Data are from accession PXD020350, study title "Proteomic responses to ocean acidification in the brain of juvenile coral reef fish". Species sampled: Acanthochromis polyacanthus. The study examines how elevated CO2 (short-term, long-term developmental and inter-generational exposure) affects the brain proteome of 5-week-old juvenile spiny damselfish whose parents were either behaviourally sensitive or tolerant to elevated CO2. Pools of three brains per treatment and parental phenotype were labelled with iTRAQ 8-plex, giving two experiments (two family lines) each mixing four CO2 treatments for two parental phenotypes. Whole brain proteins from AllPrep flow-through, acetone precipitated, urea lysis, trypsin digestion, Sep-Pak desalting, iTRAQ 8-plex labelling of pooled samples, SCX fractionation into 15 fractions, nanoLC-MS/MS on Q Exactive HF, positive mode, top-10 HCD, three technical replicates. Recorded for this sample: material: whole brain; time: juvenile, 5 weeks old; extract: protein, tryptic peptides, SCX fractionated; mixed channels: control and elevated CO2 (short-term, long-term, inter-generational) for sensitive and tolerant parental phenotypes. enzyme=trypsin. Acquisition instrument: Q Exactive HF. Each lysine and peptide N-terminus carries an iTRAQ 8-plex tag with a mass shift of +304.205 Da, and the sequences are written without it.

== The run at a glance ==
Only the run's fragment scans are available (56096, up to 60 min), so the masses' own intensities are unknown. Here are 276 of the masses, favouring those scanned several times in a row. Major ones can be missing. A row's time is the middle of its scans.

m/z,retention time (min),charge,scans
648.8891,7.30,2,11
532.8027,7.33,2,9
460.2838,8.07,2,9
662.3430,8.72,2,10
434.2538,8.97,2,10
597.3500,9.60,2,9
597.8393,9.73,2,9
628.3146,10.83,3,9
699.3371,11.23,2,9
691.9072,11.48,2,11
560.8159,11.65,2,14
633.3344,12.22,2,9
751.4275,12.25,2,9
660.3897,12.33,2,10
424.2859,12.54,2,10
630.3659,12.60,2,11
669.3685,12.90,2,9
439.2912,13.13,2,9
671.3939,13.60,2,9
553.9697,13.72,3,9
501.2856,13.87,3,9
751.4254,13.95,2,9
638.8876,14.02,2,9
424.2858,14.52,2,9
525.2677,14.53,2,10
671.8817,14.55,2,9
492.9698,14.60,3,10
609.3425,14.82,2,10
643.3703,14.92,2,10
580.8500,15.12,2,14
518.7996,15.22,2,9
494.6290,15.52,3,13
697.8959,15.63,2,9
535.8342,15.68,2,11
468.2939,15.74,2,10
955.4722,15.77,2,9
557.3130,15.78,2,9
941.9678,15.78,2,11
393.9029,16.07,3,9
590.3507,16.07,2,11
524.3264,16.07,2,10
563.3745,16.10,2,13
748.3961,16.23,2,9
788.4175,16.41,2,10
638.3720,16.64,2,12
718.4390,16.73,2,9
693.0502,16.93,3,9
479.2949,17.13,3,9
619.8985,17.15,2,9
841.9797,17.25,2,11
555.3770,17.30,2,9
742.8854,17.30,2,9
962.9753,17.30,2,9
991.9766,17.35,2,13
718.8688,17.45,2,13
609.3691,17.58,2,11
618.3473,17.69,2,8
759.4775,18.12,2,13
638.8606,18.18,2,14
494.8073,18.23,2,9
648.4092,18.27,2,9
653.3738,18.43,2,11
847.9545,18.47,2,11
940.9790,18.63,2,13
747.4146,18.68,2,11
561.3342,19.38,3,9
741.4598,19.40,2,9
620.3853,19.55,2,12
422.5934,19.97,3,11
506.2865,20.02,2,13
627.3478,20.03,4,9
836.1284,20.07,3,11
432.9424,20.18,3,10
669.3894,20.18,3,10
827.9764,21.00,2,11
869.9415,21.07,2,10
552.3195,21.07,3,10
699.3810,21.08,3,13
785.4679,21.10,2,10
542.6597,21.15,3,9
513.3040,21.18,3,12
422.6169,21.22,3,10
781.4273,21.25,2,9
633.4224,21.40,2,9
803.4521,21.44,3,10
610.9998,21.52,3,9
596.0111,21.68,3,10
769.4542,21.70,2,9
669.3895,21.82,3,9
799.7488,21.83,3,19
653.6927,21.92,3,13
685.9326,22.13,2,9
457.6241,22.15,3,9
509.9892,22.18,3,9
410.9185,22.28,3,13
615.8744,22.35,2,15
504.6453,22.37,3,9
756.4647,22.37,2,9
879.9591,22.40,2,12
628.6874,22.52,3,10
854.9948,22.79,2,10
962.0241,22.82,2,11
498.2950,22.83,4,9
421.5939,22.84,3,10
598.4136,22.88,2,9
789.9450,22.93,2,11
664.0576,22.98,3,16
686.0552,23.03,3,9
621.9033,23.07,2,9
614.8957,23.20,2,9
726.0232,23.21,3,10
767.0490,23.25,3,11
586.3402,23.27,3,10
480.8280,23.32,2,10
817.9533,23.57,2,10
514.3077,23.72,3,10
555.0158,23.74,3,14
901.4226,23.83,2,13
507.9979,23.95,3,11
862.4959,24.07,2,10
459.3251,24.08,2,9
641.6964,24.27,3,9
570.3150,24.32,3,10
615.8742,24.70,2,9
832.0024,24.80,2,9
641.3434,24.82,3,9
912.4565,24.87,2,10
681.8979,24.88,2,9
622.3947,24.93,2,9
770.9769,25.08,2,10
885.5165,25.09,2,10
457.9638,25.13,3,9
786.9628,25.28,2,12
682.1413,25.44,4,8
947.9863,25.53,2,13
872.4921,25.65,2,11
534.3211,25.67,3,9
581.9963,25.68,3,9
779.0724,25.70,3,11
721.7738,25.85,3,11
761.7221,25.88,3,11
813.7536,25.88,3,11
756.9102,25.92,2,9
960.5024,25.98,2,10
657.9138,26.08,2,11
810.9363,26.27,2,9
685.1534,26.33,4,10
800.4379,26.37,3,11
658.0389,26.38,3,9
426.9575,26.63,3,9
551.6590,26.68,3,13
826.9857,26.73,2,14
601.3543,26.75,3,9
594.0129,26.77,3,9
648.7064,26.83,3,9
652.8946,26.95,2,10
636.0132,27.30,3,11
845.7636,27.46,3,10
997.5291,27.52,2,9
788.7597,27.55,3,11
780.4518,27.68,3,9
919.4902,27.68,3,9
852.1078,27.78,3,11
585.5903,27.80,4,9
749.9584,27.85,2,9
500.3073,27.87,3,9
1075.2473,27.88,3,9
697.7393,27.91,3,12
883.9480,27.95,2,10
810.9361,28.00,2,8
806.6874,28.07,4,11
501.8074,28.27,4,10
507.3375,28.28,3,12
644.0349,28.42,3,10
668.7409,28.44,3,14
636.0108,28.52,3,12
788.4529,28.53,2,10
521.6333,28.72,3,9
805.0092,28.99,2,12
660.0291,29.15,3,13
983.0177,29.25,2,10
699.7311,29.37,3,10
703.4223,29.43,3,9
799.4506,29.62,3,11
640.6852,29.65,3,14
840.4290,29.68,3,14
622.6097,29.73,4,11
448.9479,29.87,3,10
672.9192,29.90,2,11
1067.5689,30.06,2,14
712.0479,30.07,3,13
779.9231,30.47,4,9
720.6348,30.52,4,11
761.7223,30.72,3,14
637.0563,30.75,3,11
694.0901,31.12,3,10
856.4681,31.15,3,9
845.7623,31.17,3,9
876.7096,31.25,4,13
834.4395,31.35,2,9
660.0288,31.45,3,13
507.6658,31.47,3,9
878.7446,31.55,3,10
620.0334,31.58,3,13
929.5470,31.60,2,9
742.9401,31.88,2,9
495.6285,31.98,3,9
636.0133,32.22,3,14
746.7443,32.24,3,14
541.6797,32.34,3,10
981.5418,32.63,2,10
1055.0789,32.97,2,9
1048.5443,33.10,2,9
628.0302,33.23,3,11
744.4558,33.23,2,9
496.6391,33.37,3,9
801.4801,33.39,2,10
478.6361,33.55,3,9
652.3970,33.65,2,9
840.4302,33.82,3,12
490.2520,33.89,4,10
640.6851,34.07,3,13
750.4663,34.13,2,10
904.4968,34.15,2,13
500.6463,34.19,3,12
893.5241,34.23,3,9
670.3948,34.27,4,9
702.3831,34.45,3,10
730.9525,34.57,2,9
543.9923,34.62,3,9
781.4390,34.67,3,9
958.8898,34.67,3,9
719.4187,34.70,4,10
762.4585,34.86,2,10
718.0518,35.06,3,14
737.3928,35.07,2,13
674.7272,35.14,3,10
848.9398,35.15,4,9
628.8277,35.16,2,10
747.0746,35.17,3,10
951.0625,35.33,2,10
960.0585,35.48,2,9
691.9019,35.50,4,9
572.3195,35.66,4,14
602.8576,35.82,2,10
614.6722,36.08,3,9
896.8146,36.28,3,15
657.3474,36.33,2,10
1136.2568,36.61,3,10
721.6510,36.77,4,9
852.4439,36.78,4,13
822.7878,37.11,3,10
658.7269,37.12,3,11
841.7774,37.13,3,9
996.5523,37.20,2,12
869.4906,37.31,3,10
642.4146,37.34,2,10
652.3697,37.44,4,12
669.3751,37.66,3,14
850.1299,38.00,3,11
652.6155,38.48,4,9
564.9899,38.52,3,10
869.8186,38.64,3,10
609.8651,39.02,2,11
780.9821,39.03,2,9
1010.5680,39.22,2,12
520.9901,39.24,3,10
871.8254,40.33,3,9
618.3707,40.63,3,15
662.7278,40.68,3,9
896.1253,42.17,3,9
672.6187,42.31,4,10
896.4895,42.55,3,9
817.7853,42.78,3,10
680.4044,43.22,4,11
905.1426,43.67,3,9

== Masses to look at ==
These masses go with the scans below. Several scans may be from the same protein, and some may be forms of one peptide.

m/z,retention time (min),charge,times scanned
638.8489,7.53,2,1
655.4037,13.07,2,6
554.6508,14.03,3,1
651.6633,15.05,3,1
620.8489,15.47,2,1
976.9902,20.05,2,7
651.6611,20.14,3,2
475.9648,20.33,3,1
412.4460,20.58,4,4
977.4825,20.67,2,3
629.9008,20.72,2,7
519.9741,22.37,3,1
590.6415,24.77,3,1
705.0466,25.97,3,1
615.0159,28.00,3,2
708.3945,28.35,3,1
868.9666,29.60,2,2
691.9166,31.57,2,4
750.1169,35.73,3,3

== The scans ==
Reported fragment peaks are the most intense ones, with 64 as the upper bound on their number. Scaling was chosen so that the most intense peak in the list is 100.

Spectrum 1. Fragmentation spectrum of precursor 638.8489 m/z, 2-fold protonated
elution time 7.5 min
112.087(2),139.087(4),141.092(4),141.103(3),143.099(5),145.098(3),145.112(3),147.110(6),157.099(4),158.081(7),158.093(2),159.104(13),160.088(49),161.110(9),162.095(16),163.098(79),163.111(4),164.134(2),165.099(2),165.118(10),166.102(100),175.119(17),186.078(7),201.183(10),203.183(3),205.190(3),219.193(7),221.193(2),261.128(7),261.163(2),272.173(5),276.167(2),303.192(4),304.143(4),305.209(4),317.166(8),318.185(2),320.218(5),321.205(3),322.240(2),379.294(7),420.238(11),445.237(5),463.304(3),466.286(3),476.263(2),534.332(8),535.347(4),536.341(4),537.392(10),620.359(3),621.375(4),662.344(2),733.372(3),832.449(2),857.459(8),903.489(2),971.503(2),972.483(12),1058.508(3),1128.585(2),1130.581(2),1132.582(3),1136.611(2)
Peak assignments: [(175.119, "y1"), (857.459, "y8"), (420.238, "b1"), (662.344, "b3"), (733.372, "b4"), (832.449, "b5"), (903.489, "b6"), (158.093, "y1-17"), (112.087, "imm(R-17)")]
Interpretation: DQNAVAAQR [highly likely]
Source protein: Phosphatidylinositol glycan anchor biosynthesis, class Q (A0A3Q1FMY7)

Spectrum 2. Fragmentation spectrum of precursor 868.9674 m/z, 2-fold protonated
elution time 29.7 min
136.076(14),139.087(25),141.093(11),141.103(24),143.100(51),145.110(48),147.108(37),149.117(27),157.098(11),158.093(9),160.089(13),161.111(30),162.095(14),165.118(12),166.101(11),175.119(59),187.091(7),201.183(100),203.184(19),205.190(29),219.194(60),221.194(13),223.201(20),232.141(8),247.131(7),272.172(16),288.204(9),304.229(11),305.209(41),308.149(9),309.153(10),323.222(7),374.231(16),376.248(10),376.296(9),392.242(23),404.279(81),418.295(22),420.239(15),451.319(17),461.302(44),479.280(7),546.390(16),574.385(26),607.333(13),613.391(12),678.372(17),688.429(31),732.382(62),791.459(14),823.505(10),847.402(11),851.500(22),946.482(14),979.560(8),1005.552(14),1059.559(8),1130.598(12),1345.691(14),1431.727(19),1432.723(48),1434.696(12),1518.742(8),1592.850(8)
Peak assignments: [(175.119, "y1"), (288.204, "y2"), (732.382, "y7"), (847.402, "y8"), (946.482, "y9"), (1059.559, "y10"), (1130.598, "y11"), (1345.691, "y13"), (392.242, "b1"), (479.280, "b2"), (607.333, "b3"), (678.372, "b4"), (791.459, "b5"), (1005.552, "b7"), (158.093, "y1-17"), (1431.727, "b12-18"), (1432.723, "b12-17")]
Interpretation: SSQAIVDGAMNALR [almost certain]
Source protein: Protein disulfide-isomerase A6 (A0A3Q1GFS4)

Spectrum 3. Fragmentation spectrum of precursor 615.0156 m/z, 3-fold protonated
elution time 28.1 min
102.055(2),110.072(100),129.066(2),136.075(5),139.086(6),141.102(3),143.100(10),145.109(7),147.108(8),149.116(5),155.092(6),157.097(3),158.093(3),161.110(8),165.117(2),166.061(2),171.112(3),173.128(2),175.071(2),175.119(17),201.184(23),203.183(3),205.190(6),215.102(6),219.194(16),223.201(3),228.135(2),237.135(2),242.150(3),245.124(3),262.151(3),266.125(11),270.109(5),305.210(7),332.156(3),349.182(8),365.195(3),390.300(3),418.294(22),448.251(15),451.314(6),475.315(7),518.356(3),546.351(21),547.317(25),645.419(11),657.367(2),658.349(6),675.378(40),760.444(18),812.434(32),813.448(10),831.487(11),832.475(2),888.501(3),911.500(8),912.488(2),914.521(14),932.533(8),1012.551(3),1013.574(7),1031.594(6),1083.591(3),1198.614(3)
Peak assignments: [(175.119, "y1"), (262.151, "y2"), (349.182, "y3"), (448.251, "y4"), (547.317, "y5"), (675.378, "y6"), (812.434, "y7"), (911.500, "y8"), (1012.551, "y9"), (1083.591, "y10"), (1198.614, "y11"), (418.294, "b1"), (475.315, "b2"), (546.351, "b3"), (645.419, "b4"), (760.444, "b5"), (831.487, "b6"), (932.533, "b7"), (1031.594, "b8"), (158.093, "y1-17"), (245.124, "y2-17"), (332.156, "y3-17"), (657.367, "y6-18"), (658.349, "y6-17"), (914.521, "b7-18"), (1013.574, "b8-18"), (390.300, "a1"), (518.356, "a3"), (129.066, "internal GA"), (171.112, "internal AV"), (175.071, "internal SS"), (215.102, "internal VD"), (228.135, "internal QV"), (237.135, "internal VH"), (266.125, "internal HQ"), (365.195, "internal VHQ"), (110.072, "imm(H)"), (305.210, "whole tag")]
Interpretation: LGAVDATVHQVVSSR [almost certain]
Source protein: Protein disulfide-isomerase A6 (A0A3Q1GFS4)

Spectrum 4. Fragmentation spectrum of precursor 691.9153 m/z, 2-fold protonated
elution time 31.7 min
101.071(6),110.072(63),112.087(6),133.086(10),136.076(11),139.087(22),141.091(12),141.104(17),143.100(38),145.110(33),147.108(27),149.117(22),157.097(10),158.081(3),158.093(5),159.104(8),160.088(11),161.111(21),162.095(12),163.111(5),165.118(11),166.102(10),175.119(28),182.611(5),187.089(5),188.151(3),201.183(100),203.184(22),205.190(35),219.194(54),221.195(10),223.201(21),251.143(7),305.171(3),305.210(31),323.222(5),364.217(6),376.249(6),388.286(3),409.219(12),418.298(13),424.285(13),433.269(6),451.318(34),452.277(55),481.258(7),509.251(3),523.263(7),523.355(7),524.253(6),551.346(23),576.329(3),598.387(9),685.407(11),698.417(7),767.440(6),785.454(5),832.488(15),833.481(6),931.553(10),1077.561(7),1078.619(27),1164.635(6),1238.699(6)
Peak assignments: no assignments
Interpretation: unidentified

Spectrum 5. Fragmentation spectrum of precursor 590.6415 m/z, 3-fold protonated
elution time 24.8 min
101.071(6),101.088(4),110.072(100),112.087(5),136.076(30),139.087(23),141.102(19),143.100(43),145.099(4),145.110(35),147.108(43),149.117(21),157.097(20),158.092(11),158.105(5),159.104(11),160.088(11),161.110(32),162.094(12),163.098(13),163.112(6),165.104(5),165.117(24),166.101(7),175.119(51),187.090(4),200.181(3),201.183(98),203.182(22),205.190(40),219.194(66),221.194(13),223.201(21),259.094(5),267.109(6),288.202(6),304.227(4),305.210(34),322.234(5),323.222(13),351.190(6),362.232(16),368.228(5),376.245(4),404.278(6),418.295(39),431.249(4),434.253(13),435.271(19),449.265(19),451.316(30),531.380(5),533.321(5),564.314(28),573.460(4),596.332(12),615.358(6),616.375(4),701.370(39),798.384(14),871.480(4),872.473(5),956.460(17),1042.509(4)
Peak assignments: [(175.119, "y1"), (288.202, "y2"), (435.271, "y3"), (564.314, "y4"), (701.370, "y5"), (351.190, "y5^2"), (871.480, "y7"), (362.232, "b1"), (449.265, "b2"), (596.332, "b3"), (798.384, "b5"), (956.460, "b7"), (158.092, "y1-17"), (431.249, "b2-18"), (110.072, "imm(H)"), (112.087, "imm(R-17)"), (305.210, "whole tag")]
Interpretation: GSFSDTGIHEFLR [almost certain]
Source protein: Protein disulfide-isomerase A6 (A0A3Q1GFS4)

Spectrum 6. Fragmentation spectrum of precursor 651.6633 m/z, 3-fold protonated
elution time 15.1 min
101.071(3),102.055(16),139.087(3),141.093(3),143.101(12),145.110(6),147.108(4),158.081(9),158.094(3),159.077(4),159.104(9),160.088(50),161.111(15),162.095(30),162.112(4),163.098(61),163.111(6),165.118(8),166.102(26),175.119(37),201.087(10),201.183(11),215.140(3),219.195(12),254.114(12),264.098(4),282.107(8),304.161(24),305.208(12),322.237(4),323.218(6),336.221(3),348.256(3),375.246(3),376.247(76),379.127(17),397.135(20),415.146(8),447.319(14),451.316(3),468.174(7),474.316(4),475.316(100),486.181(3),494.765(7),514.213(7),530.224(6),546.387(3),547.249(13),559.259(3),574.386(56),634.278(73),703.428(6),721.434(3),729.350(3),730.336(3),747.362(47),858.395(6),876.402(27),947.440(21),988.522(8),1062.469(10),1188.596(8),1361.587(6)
Peak assignments: [(175.119, "y1"), (304.161, "y2"), (547.249, "y4"), (634.278, "y5"), (747.362, "y6"), (876.402, "y7"), (947.440, "y8"), (1062.469, "y9"), (376.247, "b1"), (475.316, "b2"), (574.386, "b3"), (703.428, "b4"), (158.094, "y1-17"), (530.224, "y4-17"), (729.350, "y6-18"), (730.336, "y6-17"), (858.395, "y7-18"), (1361.587, "y12-18"), (988.522, "b7-18"), (1188.596, "b9-18"), (348.256, "a1"), (447.319, "a2"), (546.387, "a3"), (201.087, "internal AE"), (102.055, "imm(E)")]
Interpretation: AVVETSDAELSNEER [almost certain]
Source protein: Tyrosine 3-monooxygenase/tryptophan 5-monooxygenase activation protein, beta polypeptide like (A0A3Q1F606)

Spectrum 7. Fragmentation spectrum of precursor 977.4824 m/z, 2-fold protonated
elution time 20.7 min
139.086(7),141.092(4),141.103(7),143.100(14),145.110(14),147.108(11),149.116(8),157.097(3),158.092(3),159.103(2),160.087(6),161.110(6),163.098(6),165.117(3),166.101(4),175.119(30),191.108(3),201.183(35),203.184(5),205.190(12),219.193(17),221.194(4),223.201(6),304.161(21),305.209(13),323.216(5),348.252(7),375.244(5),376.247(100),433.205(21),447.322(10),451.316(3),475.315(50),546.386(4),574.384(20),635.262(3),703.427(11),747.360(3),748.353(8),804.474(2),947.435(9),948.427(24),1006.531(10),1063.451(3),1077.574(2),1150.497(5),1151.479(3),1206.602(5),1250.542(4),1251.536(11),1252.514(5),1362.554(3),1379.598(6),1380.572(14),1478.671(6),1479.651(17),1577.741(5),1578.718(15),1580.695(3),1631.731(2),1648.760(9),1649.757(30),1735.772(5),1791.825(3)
Compared with scan 6, this peptide measures about 0.98 Da heavier. Recurring here: scan 6's b1, b2, b3, b4, y1 and y2. Moved by the same mass: scan 6's y5 to 635.262, y6 to 748.353, y8 to 948.427, y9 to 1063.451.
Peak assignments: [(175.119, "y1"), (304.161, "y2"), (433.205, "y3"), (635.262, "y5"), (748.353, "y6"), (948.427, "y8"), (1063.451, "y9"), (1150.497, "y10"), (1251.536, "y11"), (1380.572, "y12"), (1479.651, "y13"), (1578.718, "y14"), (376.247, "b1"), (475.315, "b2"), (574.384, "b3"), (703.427, "b4"), (804.474, "b5"), (1006.531, "b7"), (1077.574, "b8"), (1206.602, "b9"), (158.092, "y1-17"), (1362.554, "y12-18"), (348.252, "a1"), (447.322, "a2"), (546.386, "a3")]
Interpretation: AVVETSDAELSN(deam)EER [almost certain]
Source protein: Tyrosine 3-monooxygenase/tryptophan 5-monooxygenase activation protein, beta polypeptide like (A0A3Q1F606)

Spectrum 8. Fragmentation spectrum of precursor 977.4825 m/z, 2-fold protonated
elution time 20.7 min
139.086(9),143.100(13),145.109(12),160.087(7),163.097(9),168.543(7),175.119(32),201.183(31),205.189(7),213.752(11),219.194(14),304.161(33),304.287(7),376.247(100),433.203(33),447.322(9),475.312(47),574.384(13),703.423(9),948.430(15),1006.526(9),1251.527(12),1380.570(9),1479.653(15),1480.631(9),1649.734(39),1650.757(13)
The same precursor as scan 7 and at about the same time. Shared peaks include that scan's b7, y1, y2, y3, y8, y11, y12 and y13.
Peak assignments: [(175.119, "y1"), (304.161, "y2"), (433.203, "y3"), (948.430, "y8"), (1251.527, "y11"), (1380.570, "y12"), (1479.653, "y13"), (376.247, "b1"), (475.312, "b2"), (574.384, "b3"), (703.423, "b4"), (1006.526, "b7"), (447.322, "a2")]
Interpretation: AVVETSDAELSN(deam)EER [highly likely]
Source protein: Tyrosine 3-monooxygenase/tryptophan 5-monooxygenase activation protein, beta polypeptide like (A0A3Q1F606)

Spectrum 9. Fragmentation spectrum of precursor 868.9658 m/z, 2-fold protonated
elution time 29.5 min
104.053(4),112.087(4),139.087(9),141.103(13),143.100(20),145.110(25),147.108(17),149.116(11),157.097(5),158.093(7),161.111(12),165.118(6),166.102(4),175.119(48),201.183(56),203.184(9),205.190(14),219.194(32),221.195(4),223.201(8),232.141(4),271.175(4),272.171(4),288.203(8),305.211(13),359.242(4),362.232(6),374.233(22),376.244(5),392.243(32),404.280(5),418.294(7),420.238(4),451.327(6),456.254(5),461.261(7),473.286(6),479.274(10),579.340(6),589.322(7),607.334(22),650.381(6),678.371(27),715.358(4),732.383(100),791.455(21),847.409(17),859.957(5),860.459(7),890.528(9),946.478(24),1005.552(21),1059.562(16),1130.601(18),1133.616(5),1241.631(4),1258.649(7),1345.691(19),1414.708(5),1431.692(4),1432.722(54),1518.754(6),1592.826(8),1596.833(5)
The same precursor as scan 2 and at about the same time. Recurring here: scan 2's y1, y2, y7, y8, y9, y10, y11 and y13.
Peak assignments: [(175.119, "y1"), (288.203, "y2"), (359.242, "y3"), (473.286, "y4"), (732.383, "y7"), (847.409, "y8"), (946.478, "y9"), (1059.562, "y10"), (1130.601, "y11"), (1258.649, "y12"), (1345.691, "y13"), (392.243, "b1"), (479.274, "b2"), (607.334, "b3"), (678.371, "b4"), (791.455, "b5"), (890.528, "b6"), (1005.552, "b7"), (1133.616, "b9"), (158.093, "y1-17"), (271.175, "y2-17"), (456.254, "y4-17"), (715.358, "y7-17"), (1241.631, "y12-17"), (461.261, "b2-18"), (589.322, "b3-18"), (579.340, "a3"), (650.381, "a4"), (859.957, "prec-18^2"), (860.459, "prec-17^2"), (104.053, "imm(M)"), (112.087, "imm(R-17)"), (305.211, "whole tag")]
Interpretation: SSQAIVDGAMNALR [almost certain]
Source protein: Protein disulfide-isomerase A6 (A0A3Q1GFS4)

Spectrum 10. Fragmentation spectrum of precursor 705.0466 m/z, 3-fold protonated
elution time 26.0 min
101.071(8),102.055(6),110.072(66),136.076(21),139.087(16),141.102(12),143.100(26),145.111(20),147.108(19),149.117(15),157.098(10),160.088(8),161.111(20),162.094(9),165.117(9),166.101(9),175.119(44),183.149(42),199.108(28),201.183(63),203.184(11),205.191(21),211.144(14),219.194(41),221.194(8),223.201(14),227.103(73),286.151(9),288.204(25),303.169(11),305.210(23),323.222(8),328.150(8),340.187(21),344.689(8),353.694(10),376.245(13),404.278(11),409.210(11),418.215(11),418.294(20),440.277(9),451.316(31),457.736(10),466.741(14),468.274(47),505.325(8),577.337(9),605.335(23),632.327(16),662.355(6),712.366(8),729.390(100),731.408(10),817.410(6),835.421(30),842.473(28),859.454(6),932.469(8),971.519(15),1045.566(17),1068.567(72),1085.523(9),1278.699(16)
Peak assignments: [(175.119, "y1"), (632.327, "y5"), (729.390, "y6"), (842.473, "y7"), (971.519, "y8"), (1068.567, "y9"), (1278.699, "y11"), (468.274, "b1"), (605.335, "b2"), (303.169, "b2^2"), (353.694, "b3^2"), (835.421, "b4"), (418.215, "b4^2"), (932.469, "b5"), (466.741, "b5^2"), (1045.566, "b6"), (286.151, "y2-18"), (712.366, "y6-17"), (344.689, "b3-18^2"), (817.410, "b4-18"), (409.210, "b4-18^2"), (457.736, "b5-18^2"), (440.277, "a1"), (577.337, "a2"), (183.149, "internal PL-28"), (199.108, "internal EP-28"), (211.144, "internal PL"), (227.103, "internal EP"), (328.150, "internal TEP"), (340.187, "internal EPL"), (101.071, "imm(Q)"), (102.055, "imm(E)"), (110.072, "imm(H)"), (136.076, "imm(Y)"), (305.210, "whole tag")]
Interpretation: YHTEPLPELPSLQER [almost certain]
Source protein: Beta-galactosidase (A0A3Q1FBY6)

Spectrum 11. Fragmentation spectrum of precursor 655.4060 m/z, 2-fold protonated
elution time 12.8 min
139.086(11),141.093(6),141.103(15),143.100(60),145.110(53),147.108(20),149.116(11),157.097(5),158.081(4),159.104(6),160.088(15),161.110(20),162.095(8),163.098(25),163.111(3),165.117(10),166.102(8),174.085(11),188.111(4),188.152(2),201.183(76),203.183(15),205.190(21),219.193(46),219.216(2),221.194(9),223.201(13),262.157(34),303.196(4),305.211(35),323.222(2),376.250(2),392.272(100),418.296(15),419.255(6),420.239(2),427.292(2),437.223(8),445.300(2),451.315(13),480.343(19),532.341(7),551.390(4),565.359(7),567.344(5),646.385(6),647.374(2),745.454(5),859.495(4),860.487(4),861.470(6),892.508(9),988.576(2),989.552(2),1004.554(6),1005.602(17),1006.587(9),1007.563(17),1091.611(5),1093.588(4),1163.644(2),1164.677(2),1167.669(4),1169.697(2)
Peak assignments: no assignments
Interpretation: no confident match

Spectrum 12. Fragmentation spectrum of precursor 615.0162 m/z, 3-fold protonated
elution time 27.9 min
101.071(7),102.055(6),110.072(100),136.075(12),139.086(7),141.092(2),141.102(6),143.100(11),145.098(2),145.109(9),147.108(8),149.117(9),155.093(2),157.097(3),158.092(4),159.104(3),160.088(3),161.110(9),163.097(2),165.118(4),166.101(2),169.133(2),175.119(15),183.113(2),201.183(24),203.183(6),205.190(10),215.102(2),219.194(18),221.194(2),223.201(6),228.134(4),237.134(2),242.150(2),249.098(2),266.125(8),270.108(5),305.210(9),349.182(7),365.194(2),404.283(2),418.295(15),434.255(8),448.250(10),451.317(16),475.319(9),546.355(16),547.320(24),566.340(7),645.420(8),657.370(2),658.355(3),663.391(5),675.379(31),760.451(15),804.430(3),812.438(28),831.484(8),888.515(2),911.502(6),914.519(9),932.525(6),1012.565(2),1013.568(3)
Same precursor as scan 3 and at about the same time. The peaks in common include that scan's y1, y3, y4, y5, y6, y7, y8 and y9.
Peak assignments: [(175.119, "y1"), (349.182, "y3"), (448.250, "y4"), (547.320, "y5"), (675.379, "y6"), (812.438, "y7"), (911.502, "y8"), (1012.565, "y9"), (418.295, "b1"), (475.319, "b2"), (546.355, "b3"), (645.420, "b4"), (760.451, "b5"), (831.484, "b6"), (932.525, "b7"), (158.092, "y1-17"), (657.370, "y6-18"), (658.355, "y6-17"), (914.519, "b7-18"), (215.102, "internal VD"), (228.134, "internal QV"), (237.134, "internal VH"), (266.125, "internal HQ"), (365.194, "internal VHQ"), (101.071, "imm(Q)"), (110.072, "imm(H)"), (305.210, "whole tag"), (1013.568, "y9 isotope")]
Interpretation: LGAVDATVHQVVSSR [almost certain]
Source protein: Protein disulfide-isomerase A6 (A0A3Q1GFS4)

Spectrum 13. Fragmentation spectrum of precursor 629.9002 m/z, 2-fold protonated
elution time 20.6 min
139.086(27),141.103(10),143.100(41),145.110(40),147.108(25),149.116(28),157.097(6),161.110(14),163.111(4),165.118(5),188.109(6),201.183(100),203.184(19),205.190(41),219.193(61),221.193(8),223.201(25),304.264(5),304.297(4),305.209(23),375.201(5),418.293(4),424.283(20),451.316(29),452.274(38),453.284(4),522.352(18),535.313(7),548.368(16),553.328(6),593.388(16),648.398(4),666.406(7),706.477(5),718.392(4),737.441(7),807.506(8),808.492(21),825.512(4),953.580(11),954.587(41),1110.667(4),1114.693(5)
Peak assignments: no assignments
Interpretation: unidentified

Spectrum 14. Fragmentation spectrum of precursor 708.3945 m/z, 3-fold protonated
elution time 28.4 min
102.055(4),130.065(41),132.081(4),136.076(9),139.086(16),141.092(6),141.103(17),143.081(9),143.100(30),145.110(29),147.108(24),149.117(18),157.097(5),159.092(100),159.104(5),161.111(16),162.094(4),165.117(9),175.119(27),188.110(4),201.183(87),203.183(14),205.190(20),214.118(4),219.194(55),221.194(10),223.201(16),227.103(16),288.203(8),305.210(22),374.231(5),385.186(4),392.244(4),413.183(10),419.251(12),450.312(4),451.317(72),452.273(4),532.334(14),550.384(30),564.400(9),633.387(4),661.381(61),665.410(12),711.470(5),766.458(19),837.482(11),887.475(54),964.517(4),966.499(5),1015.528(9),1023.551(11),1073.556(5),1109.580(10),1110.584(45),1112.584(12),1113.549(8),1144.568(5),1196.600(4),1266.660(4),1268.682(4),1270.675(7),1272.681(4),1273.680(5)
Peak assignments: [(451.317, "y1"), (550.384, "y2"), (665.410, "y3"), (766.458, "y4"), (837.482, "y5"), (419.251, "b1"), (532.334, "b2"), (661.381, "b3"), (887.475, "b5"), (1073.556, "b6"), (633.387, "a3"), (214.118, "internal AAA"), (413.183, "internal PEW"), (102.055, "imm(E)"), (159.092, "imm(W)"), (305.210, "whole tag")]
Interpretation: NLEPEWAAAATDVK [highly likely]
Source protein: Protein disulfide-isomerase A6 (A0A3Q1GFS4)

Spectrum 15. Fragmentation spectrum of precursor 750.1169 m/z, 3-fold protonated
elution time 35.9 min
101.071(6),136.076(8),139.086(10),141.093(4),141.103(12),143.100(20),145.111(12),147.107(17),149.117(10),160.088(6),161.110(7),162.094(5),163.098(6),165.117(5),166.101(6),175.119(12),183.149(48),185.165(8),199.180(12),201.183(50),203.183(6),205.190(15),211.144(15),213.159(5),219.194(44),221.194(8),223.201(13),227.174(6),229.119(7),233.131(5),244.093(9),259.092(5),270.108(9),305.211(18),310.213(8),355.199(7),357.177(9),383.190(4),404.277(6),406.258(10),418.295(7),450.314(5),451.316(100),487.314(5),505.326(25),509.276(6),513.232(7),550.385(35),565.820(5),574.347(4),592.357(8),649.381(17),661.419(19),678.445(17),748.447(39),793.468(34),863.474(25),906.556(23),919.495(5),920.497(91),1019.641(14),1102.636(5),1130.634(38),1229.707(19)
Peak assignments: no assignments
Interpretation: not identified

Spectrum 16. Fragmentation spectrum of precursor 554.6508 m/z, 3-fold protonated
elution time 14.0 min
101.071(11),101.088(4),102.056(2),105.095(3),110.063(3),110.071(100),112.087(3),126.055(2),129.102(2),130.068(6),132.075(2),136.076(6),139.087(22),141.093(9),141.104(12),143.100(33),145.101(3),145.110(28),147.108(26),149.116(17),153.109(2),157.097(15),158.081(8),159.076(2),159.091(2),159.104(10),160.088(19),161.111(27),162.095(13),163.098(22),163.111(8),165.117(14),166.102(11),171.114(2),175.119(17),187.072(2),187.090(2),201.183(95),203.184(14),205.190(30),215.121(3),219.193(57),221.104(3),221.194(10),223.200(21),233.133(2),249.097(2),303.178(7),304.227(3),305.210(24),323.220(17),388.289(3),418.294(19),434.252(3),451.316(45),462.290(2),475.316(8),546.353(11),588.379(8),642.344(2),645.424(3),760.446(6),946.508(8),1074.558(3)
Peak assignments: [(451.316, "y1"), (588.379, "y2"), (418.294, "b1"), (475.316, "b2"), (546.353, "b3"), (645.424, "b4"), (760.446, "b5"), (946.508, "b7"), (1074.558, "b8"), (101.071, "imm(Q)"), (110.071, "imm(H)"), (305.210, "whole tag")]
Interpretation: IGAVDADQHK [almost certain]
Source protein: Protein disulfide-isomerase A6 (A0A3Q1GFS4)

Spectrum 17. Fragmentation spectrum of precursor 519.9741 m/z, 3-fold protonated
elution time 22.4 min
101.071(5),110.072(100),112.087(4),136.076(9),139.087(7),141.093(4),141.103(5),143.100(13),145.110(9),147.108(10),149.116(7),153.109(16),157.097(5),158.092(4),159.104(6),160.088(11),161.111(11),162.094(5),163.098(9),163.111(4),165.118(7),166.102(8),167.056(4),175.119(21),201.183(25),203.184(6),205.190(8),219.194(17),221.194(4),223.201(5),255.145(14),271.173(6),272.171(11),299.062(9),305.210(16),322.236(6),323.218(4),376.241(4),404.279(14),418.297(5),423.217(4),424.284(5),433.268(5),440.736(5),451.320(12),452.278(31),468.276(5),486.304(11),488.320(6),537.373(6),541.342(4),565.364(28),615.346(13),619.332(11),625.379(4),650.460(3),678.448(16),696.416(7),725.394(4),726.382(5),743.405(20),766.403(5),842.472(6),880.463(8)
Peak assignments: [(175.119, "y1"), (272.171, "y2"), (486.304, "y4"), (615.346, "y5"), (743.405, "y6"), (880.463, "y7"), (440.736, "y7^2"), (452.278, "b1"), (565.364, "b2"), (678.448, "b3"), (158.092, "y1-17"), (255.145, "y2-17"), (725.394, "y6-18"), (726.382, "y6-17"), (424.284, "a1"), (537.373, "a2"), (650.460, "a3"), (101.071, "imm(Q)"), (110.072, "imm(H)"), (112.087, "imm(R-17)"), (305.210, "whole tag")]
Interpretation: FLLHQETLPR [almost certain]
Source protein: Nuclear pore complex protein Nup133 (A0A3Q1F5G2)
Further peaks fit a co-eluting peptide: QADFVAHSILR (3+, m/z 520.96): y4 488.320, b3 619.332, y5 625.379, y6 696.416, b4 766.403

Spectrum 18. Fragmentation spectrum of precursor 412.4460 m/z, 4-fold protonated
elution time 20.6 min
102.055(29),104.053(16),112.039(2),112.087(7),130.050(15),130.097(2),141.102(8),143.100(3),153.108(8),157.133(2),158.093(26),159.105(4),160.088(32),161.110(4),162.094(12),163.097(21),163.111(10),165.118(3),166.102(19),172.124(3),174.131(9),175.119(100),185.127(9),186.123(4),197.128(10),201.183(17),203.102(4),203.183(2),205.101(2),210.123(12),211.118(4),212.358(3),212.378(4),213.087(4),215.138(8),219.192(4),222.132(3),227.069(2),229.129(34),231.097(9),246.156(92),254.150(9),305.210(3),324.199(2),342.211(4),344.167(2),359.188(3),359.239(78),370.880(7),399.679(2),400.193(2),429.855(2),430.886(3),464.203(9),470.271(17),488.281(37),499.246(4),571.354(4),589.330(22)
Peak assignments: no assignments
Interpretation: not identified

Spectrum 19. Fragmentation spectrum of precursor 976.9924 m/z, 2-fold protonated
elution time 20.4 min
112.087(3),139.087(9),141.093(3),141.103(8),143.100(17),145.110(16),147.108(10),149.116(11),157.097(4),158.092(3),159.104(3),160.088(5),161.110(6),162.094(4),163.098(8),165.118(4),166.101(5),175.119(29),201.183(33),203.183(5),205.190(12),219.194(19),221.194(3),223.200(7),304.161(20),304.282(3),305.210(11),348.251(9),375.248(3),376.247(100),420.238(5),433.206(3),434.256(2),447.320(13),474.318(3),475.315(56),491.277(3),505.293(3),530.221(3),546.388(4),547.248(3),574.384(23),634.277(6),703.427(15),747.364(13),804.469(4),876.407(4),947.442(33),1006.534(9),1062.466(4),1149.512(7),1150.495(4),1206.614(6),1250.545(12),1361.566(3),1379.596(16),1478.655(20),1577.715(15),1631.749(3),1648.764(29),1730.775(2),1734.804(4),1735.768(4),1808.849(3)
Same neutral mass as scan 6, in a different charge state, but 5 min later. The peaks in common include that scan's y1, y2, y4, y5, y6, y7, y8 and y9.
Peak assignments: [(175.119, "y1"), (304.161, "y2"), (433.206, "y3"), (547.248, "y4"), (634.277, "y5"), (747.364, "y6"), (876.407, "y7"), (947.442, "y8"), (1062.466, "y9"), (1149.512, "y10"), (1250.545, "y11"), (1379.596, "y12"), (1478.655, "y13"), (1577.715, "y14"), (376.247, "b1"), (475.315, "b2"), (574.384, "b3"), (703.427, "b4"), (804.469, "b5"), (1006.534, "b7"), (1206.614, "b9"), (158.092, "y1-17"), (530.221, "y4-17"), (1361.566, "y12-18"), (348.251, "a1"), (447.320, "a2"), (546.388, "a3"), (112.087, "imm(R-17)"), (305.210, "whole tag")]
Interpretation: AVVETSDAELSNEER [almost certain]
Source protein: Tyrosine 3-monooxygenase/tryptophan 5-monooxygenase activation protein, beta polypeptide like (A0A3Q1F606)

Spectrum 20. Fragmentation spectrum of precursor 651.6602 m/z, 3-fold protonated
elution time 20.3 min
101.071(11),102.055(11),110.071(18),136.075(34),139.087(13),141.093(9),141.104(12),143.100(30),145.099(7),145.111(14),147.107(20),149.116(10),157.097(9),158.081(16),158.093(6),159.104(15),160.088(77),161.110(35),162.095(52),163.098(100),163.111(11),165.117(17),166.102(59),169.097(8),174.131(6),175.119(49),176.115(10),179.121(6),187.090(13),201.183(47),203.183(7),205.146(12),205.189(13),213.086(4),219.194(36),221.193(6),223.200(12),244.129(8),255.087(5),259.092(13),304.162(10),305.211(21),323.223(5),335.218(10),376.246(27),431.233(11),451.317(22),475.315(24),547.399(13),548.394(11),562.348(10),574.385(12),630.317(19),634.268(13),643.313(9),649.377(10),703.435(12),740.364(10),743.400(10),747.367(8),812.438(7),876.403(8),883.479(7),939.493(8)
The same precursor as scan 6, but 5 min later. The peaks in common include scan 6's b2, b3, b4, y1, y2, y5, y6 and y7.
Peak assignments: [(175.119, "y1"), (304.162, "y2"), (634.268, "y5"), (747.367, "y6"), (876.403, "y7"), (376.246, "b1"), (475.315, "b2"), (574.385, "b3"), (703.435, "b4"), (158.093, "y1-17"), (102.055, "imm(E)"), (305.211, "whole tag")]
Interpretation: AVVETSDAELSNEER [highly likely]
Source protein: Tyrosine 3-monooxygenase/tryptophan 5-monooxygenase activation protein, beta polypeptide like (A0A3Q1F606)

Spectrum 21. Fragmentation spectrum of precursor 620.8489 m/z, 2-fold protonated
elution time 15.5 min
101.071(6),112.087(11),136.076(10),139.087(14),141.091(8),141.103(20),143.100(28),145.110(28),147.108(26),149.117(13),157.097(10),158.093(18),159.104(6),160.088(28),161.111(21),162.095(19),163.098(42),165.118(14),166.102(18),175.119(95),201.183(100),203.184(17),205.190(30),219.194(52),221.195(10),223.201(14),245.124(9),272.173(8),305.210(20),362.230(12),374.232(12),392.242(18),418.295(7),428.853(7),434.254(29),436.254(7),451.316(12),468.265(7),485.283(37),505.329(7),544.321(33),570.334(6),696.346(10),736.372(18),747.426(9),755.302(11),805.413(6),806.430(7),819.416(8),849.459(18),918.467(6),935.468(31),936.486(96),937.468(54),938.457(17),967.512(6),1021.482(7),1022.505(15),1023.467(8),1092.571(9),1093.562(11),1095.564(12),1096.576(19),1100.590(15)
Peak assignments: [(175.119, "y1"), (736.372, "y7"), (849.459, "y8"), (392.242, "b1"), (505.329, "b2"), (747.426, "b5"), (967.512, "b7"), (158.093, "y1-17"), (101.071, "imm(Q)"), (112.087, "imm(R-17)"), (136.076, "imm(Y)"), (305.210, "whole tag")]
Interpretation: SLGGQYGVR [almost certain]
Source protein: Protein disulfide-isomerase A6 (A0A3Q1GFS4)

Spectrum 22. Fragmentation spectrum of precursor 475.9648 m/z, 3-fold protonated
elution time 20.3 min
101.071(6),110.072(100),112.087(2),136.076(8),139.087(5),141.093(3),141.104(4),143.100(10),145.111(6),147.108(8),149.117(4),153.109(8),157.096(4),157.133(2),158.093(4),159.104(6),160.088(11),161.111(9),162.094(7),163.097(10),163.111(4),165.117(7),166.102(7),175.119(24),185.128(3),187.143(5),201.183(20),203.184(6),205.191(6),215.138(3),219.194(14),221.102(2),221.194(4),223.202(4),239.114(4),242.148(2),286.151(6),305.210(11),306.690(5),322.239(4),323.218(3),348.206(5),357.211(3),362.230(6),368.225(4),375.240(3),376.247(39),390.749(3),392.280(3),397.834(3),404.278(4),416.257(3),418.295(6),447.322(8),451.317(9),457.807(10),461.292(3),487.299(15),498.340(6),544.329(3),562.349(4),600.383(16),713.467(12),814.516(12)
Peak assignments: [(175.119, "y1"), (416.257, "y3"), (487.299, "y4"), (600.383, "y5"), (713.467, "y6"), (814.516, "y7"), (376.247, "b1"), (306.690, "b3^2"), (357.211, "b4^2"), (158.093, "y1-17"), (286.151, "y2-17"), (348.206, "b4-18^2"), (461.292, "b6-18^2"), (447.322, "a2"), (157.133, "internal IA-28"), (185.128, "internal IA"), (187.143, "internal TL-28"), (215.138, "internal TL"), (221.102, "internal HT-18"), (239.114, "internal HT"), (242.148, "internal LQ"), (101.071, "imm(Q)"), (110.072, "imm(H)"), (112.087, "imm(R-17)"), (305.210, "whole tag")]
Interpretation: AVHTLIALQR [almost certain]
Source protein: Direct IAP-binding protein with low pI (A0A3Q1FFK1)

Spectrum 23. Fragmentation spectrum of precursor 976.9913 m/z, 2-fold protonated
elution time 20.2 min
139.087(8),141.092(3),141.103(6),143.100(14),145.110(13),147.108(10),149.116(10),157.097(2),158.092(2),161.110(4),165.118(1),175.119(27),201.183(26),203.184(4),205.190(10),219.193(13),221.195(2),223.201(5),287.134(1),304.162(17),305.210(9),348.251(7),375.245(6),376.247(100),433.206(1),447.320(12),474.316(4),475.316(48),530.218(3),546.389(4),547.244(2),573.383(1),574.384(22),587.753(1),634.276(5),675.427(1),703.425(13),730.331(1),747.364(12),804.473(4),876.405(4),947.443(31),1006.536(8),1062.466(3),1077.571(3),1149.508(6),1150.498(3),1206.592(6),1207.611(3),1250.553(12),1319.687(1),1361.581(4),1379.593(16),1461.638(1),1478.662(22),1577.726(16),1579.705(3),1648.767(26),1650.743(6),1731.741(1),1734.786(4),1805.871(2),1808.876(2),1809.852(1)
Same neutral mass as scan 6, at another charge, but 5 min later. Recurring here: that scan's y1, y2, y4, y5, y6, y7, y8 and y9.
Peak assignments: [(175.119, "y1"), (304.162, "y2"), (433.206, "y3"), (547.244, "y4"), (634.276, "y5"), (747.364, "y6"), (876.405, "y7"), (947.443, "y8"), (1062.466, "y9"), (1149.508, "y10"), (1250.553, "y11"), (1379.593, "y12"), (1478.662, "y13"), (1577.726, "y14"), (376.247, "b1"), (475.316, "b2"), (574.384, "b3"), (703.425, "b4"), (804.473, "b5"), (1006.536, "b7"), (1077.571, "b8"), (1206.592, "b9"), (1319.687, "b10"), (158.092, "y1-17"), (287.134, "y2-17"), (530.218, "y4-17"), (730.331, "y6-17"), (1361.581, "y12-18"), (1461.638, "y13-17"), (348.251, "a1"), (447.320, "a2"), (546.389, "a3"), (305.210, "whole tag")]
Interpretation: AVVETSDAELSNEER [almost certain]
Source protein: Tyrosine 3-monooxygenase/tryptophan 5-monooxygenase activation protein, beta polypeptide like (A0A3Q1F606)

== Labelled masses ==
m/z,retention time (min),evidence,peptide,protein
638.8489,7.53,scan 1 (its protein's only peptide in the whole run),DQNAVAAQR,"Phosphatidylinositol glycan anchor biosynthesis, class Q (A0A3Q1FMY7) (rests on one peptide)"
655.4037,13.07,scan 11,unknown,-
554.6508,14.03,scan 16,IGAVDADQHK,Protein disulfide-isomerase A6 (A0A3Q1GFS4)
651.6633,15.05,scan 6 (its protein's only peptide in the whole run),AVVETSDAELSNEER,"Tyrosine 3-monooxygenase/tryptophan 5-monooxygenase activation protein, beta polypeptide like (A0A3Q1F606) (rests on one peptide)"
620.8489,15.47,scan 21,SLGGQYGVR,Protein disulfide-isomerase A6 (A0A3Q1GFS4)
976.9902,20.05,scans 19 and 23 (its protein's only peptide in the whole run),AVVETSDAELSNEER,"Tyrosine 3-monooxygenase/tryptophan 5-monooxygenase activation protein, beta polypeptide like (A0A3Q1F606) (rests on one peptide)"
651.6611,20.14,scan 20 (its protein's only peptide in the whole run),AVVETSDAELSNEER,"Tyrosine 3-monooxygenase/tryptophan 5-monooxygenase activation protein, beta polypeptide like (A0A3Q1F606) (rests on one peptide)"
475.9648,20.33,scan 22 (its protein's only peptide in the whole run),AVHTLIALQR,Direct IAP-binding protein with low pI (A0A3Q1FFK1) (rests on one peptide)
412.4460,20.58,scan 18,unknown,-
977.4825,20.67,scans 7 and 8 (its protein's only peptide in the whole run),AVVETSDAELSN(deam)EER,"Tyrosine 3-monooxygenase/tryptophan 5-monooxygenase activation protein, beta polypeptide like (A0A3Q1F606) (rests on one peptide)"
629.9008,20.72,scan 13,unknown,-
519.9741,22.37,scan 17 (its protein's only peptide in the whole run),FLLHQETLPR,Nuclear pore complex protein Nup133 (A0A3Q1F5G2) (rests on one peptide)
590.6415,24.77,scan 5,GSFSDTGIHEFLR,Protein disulfide-isomerase A6 (A0A3Q1GFS4)
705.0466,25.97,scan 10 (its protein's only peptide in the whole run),YHTEPLPELPSLQER,Beta-galactosidase (A0A3Q1FBY6) (rests on one peptide)
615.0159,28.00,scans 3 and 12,LGAVDATVHQVVSSR,Protein disulfide-isomerase A6 (A0A3Q1GFS4)
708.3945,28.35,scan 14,NLEPEWAAAATDVK,Protein disulfide-isomerase A6 (A0A3Q1GFS4)
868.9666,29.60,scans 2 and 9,SSQAIVDGAMNALR,Protein disulfide-isomerase A6 (A0A3Q1GFS4)
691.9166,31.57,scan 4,unknown,-
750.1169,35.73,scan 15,unknown,-

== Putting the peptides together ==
- Scans 2, 3, 5, 9, 12, 14, 16 and 21: 6 peptides of Protein disulfide-isomerase A6 (A0A3Q1GFS4). These scans cover residues 78-96, 119-132, 193-206, 215-229 and 372-384 of its 439 residues.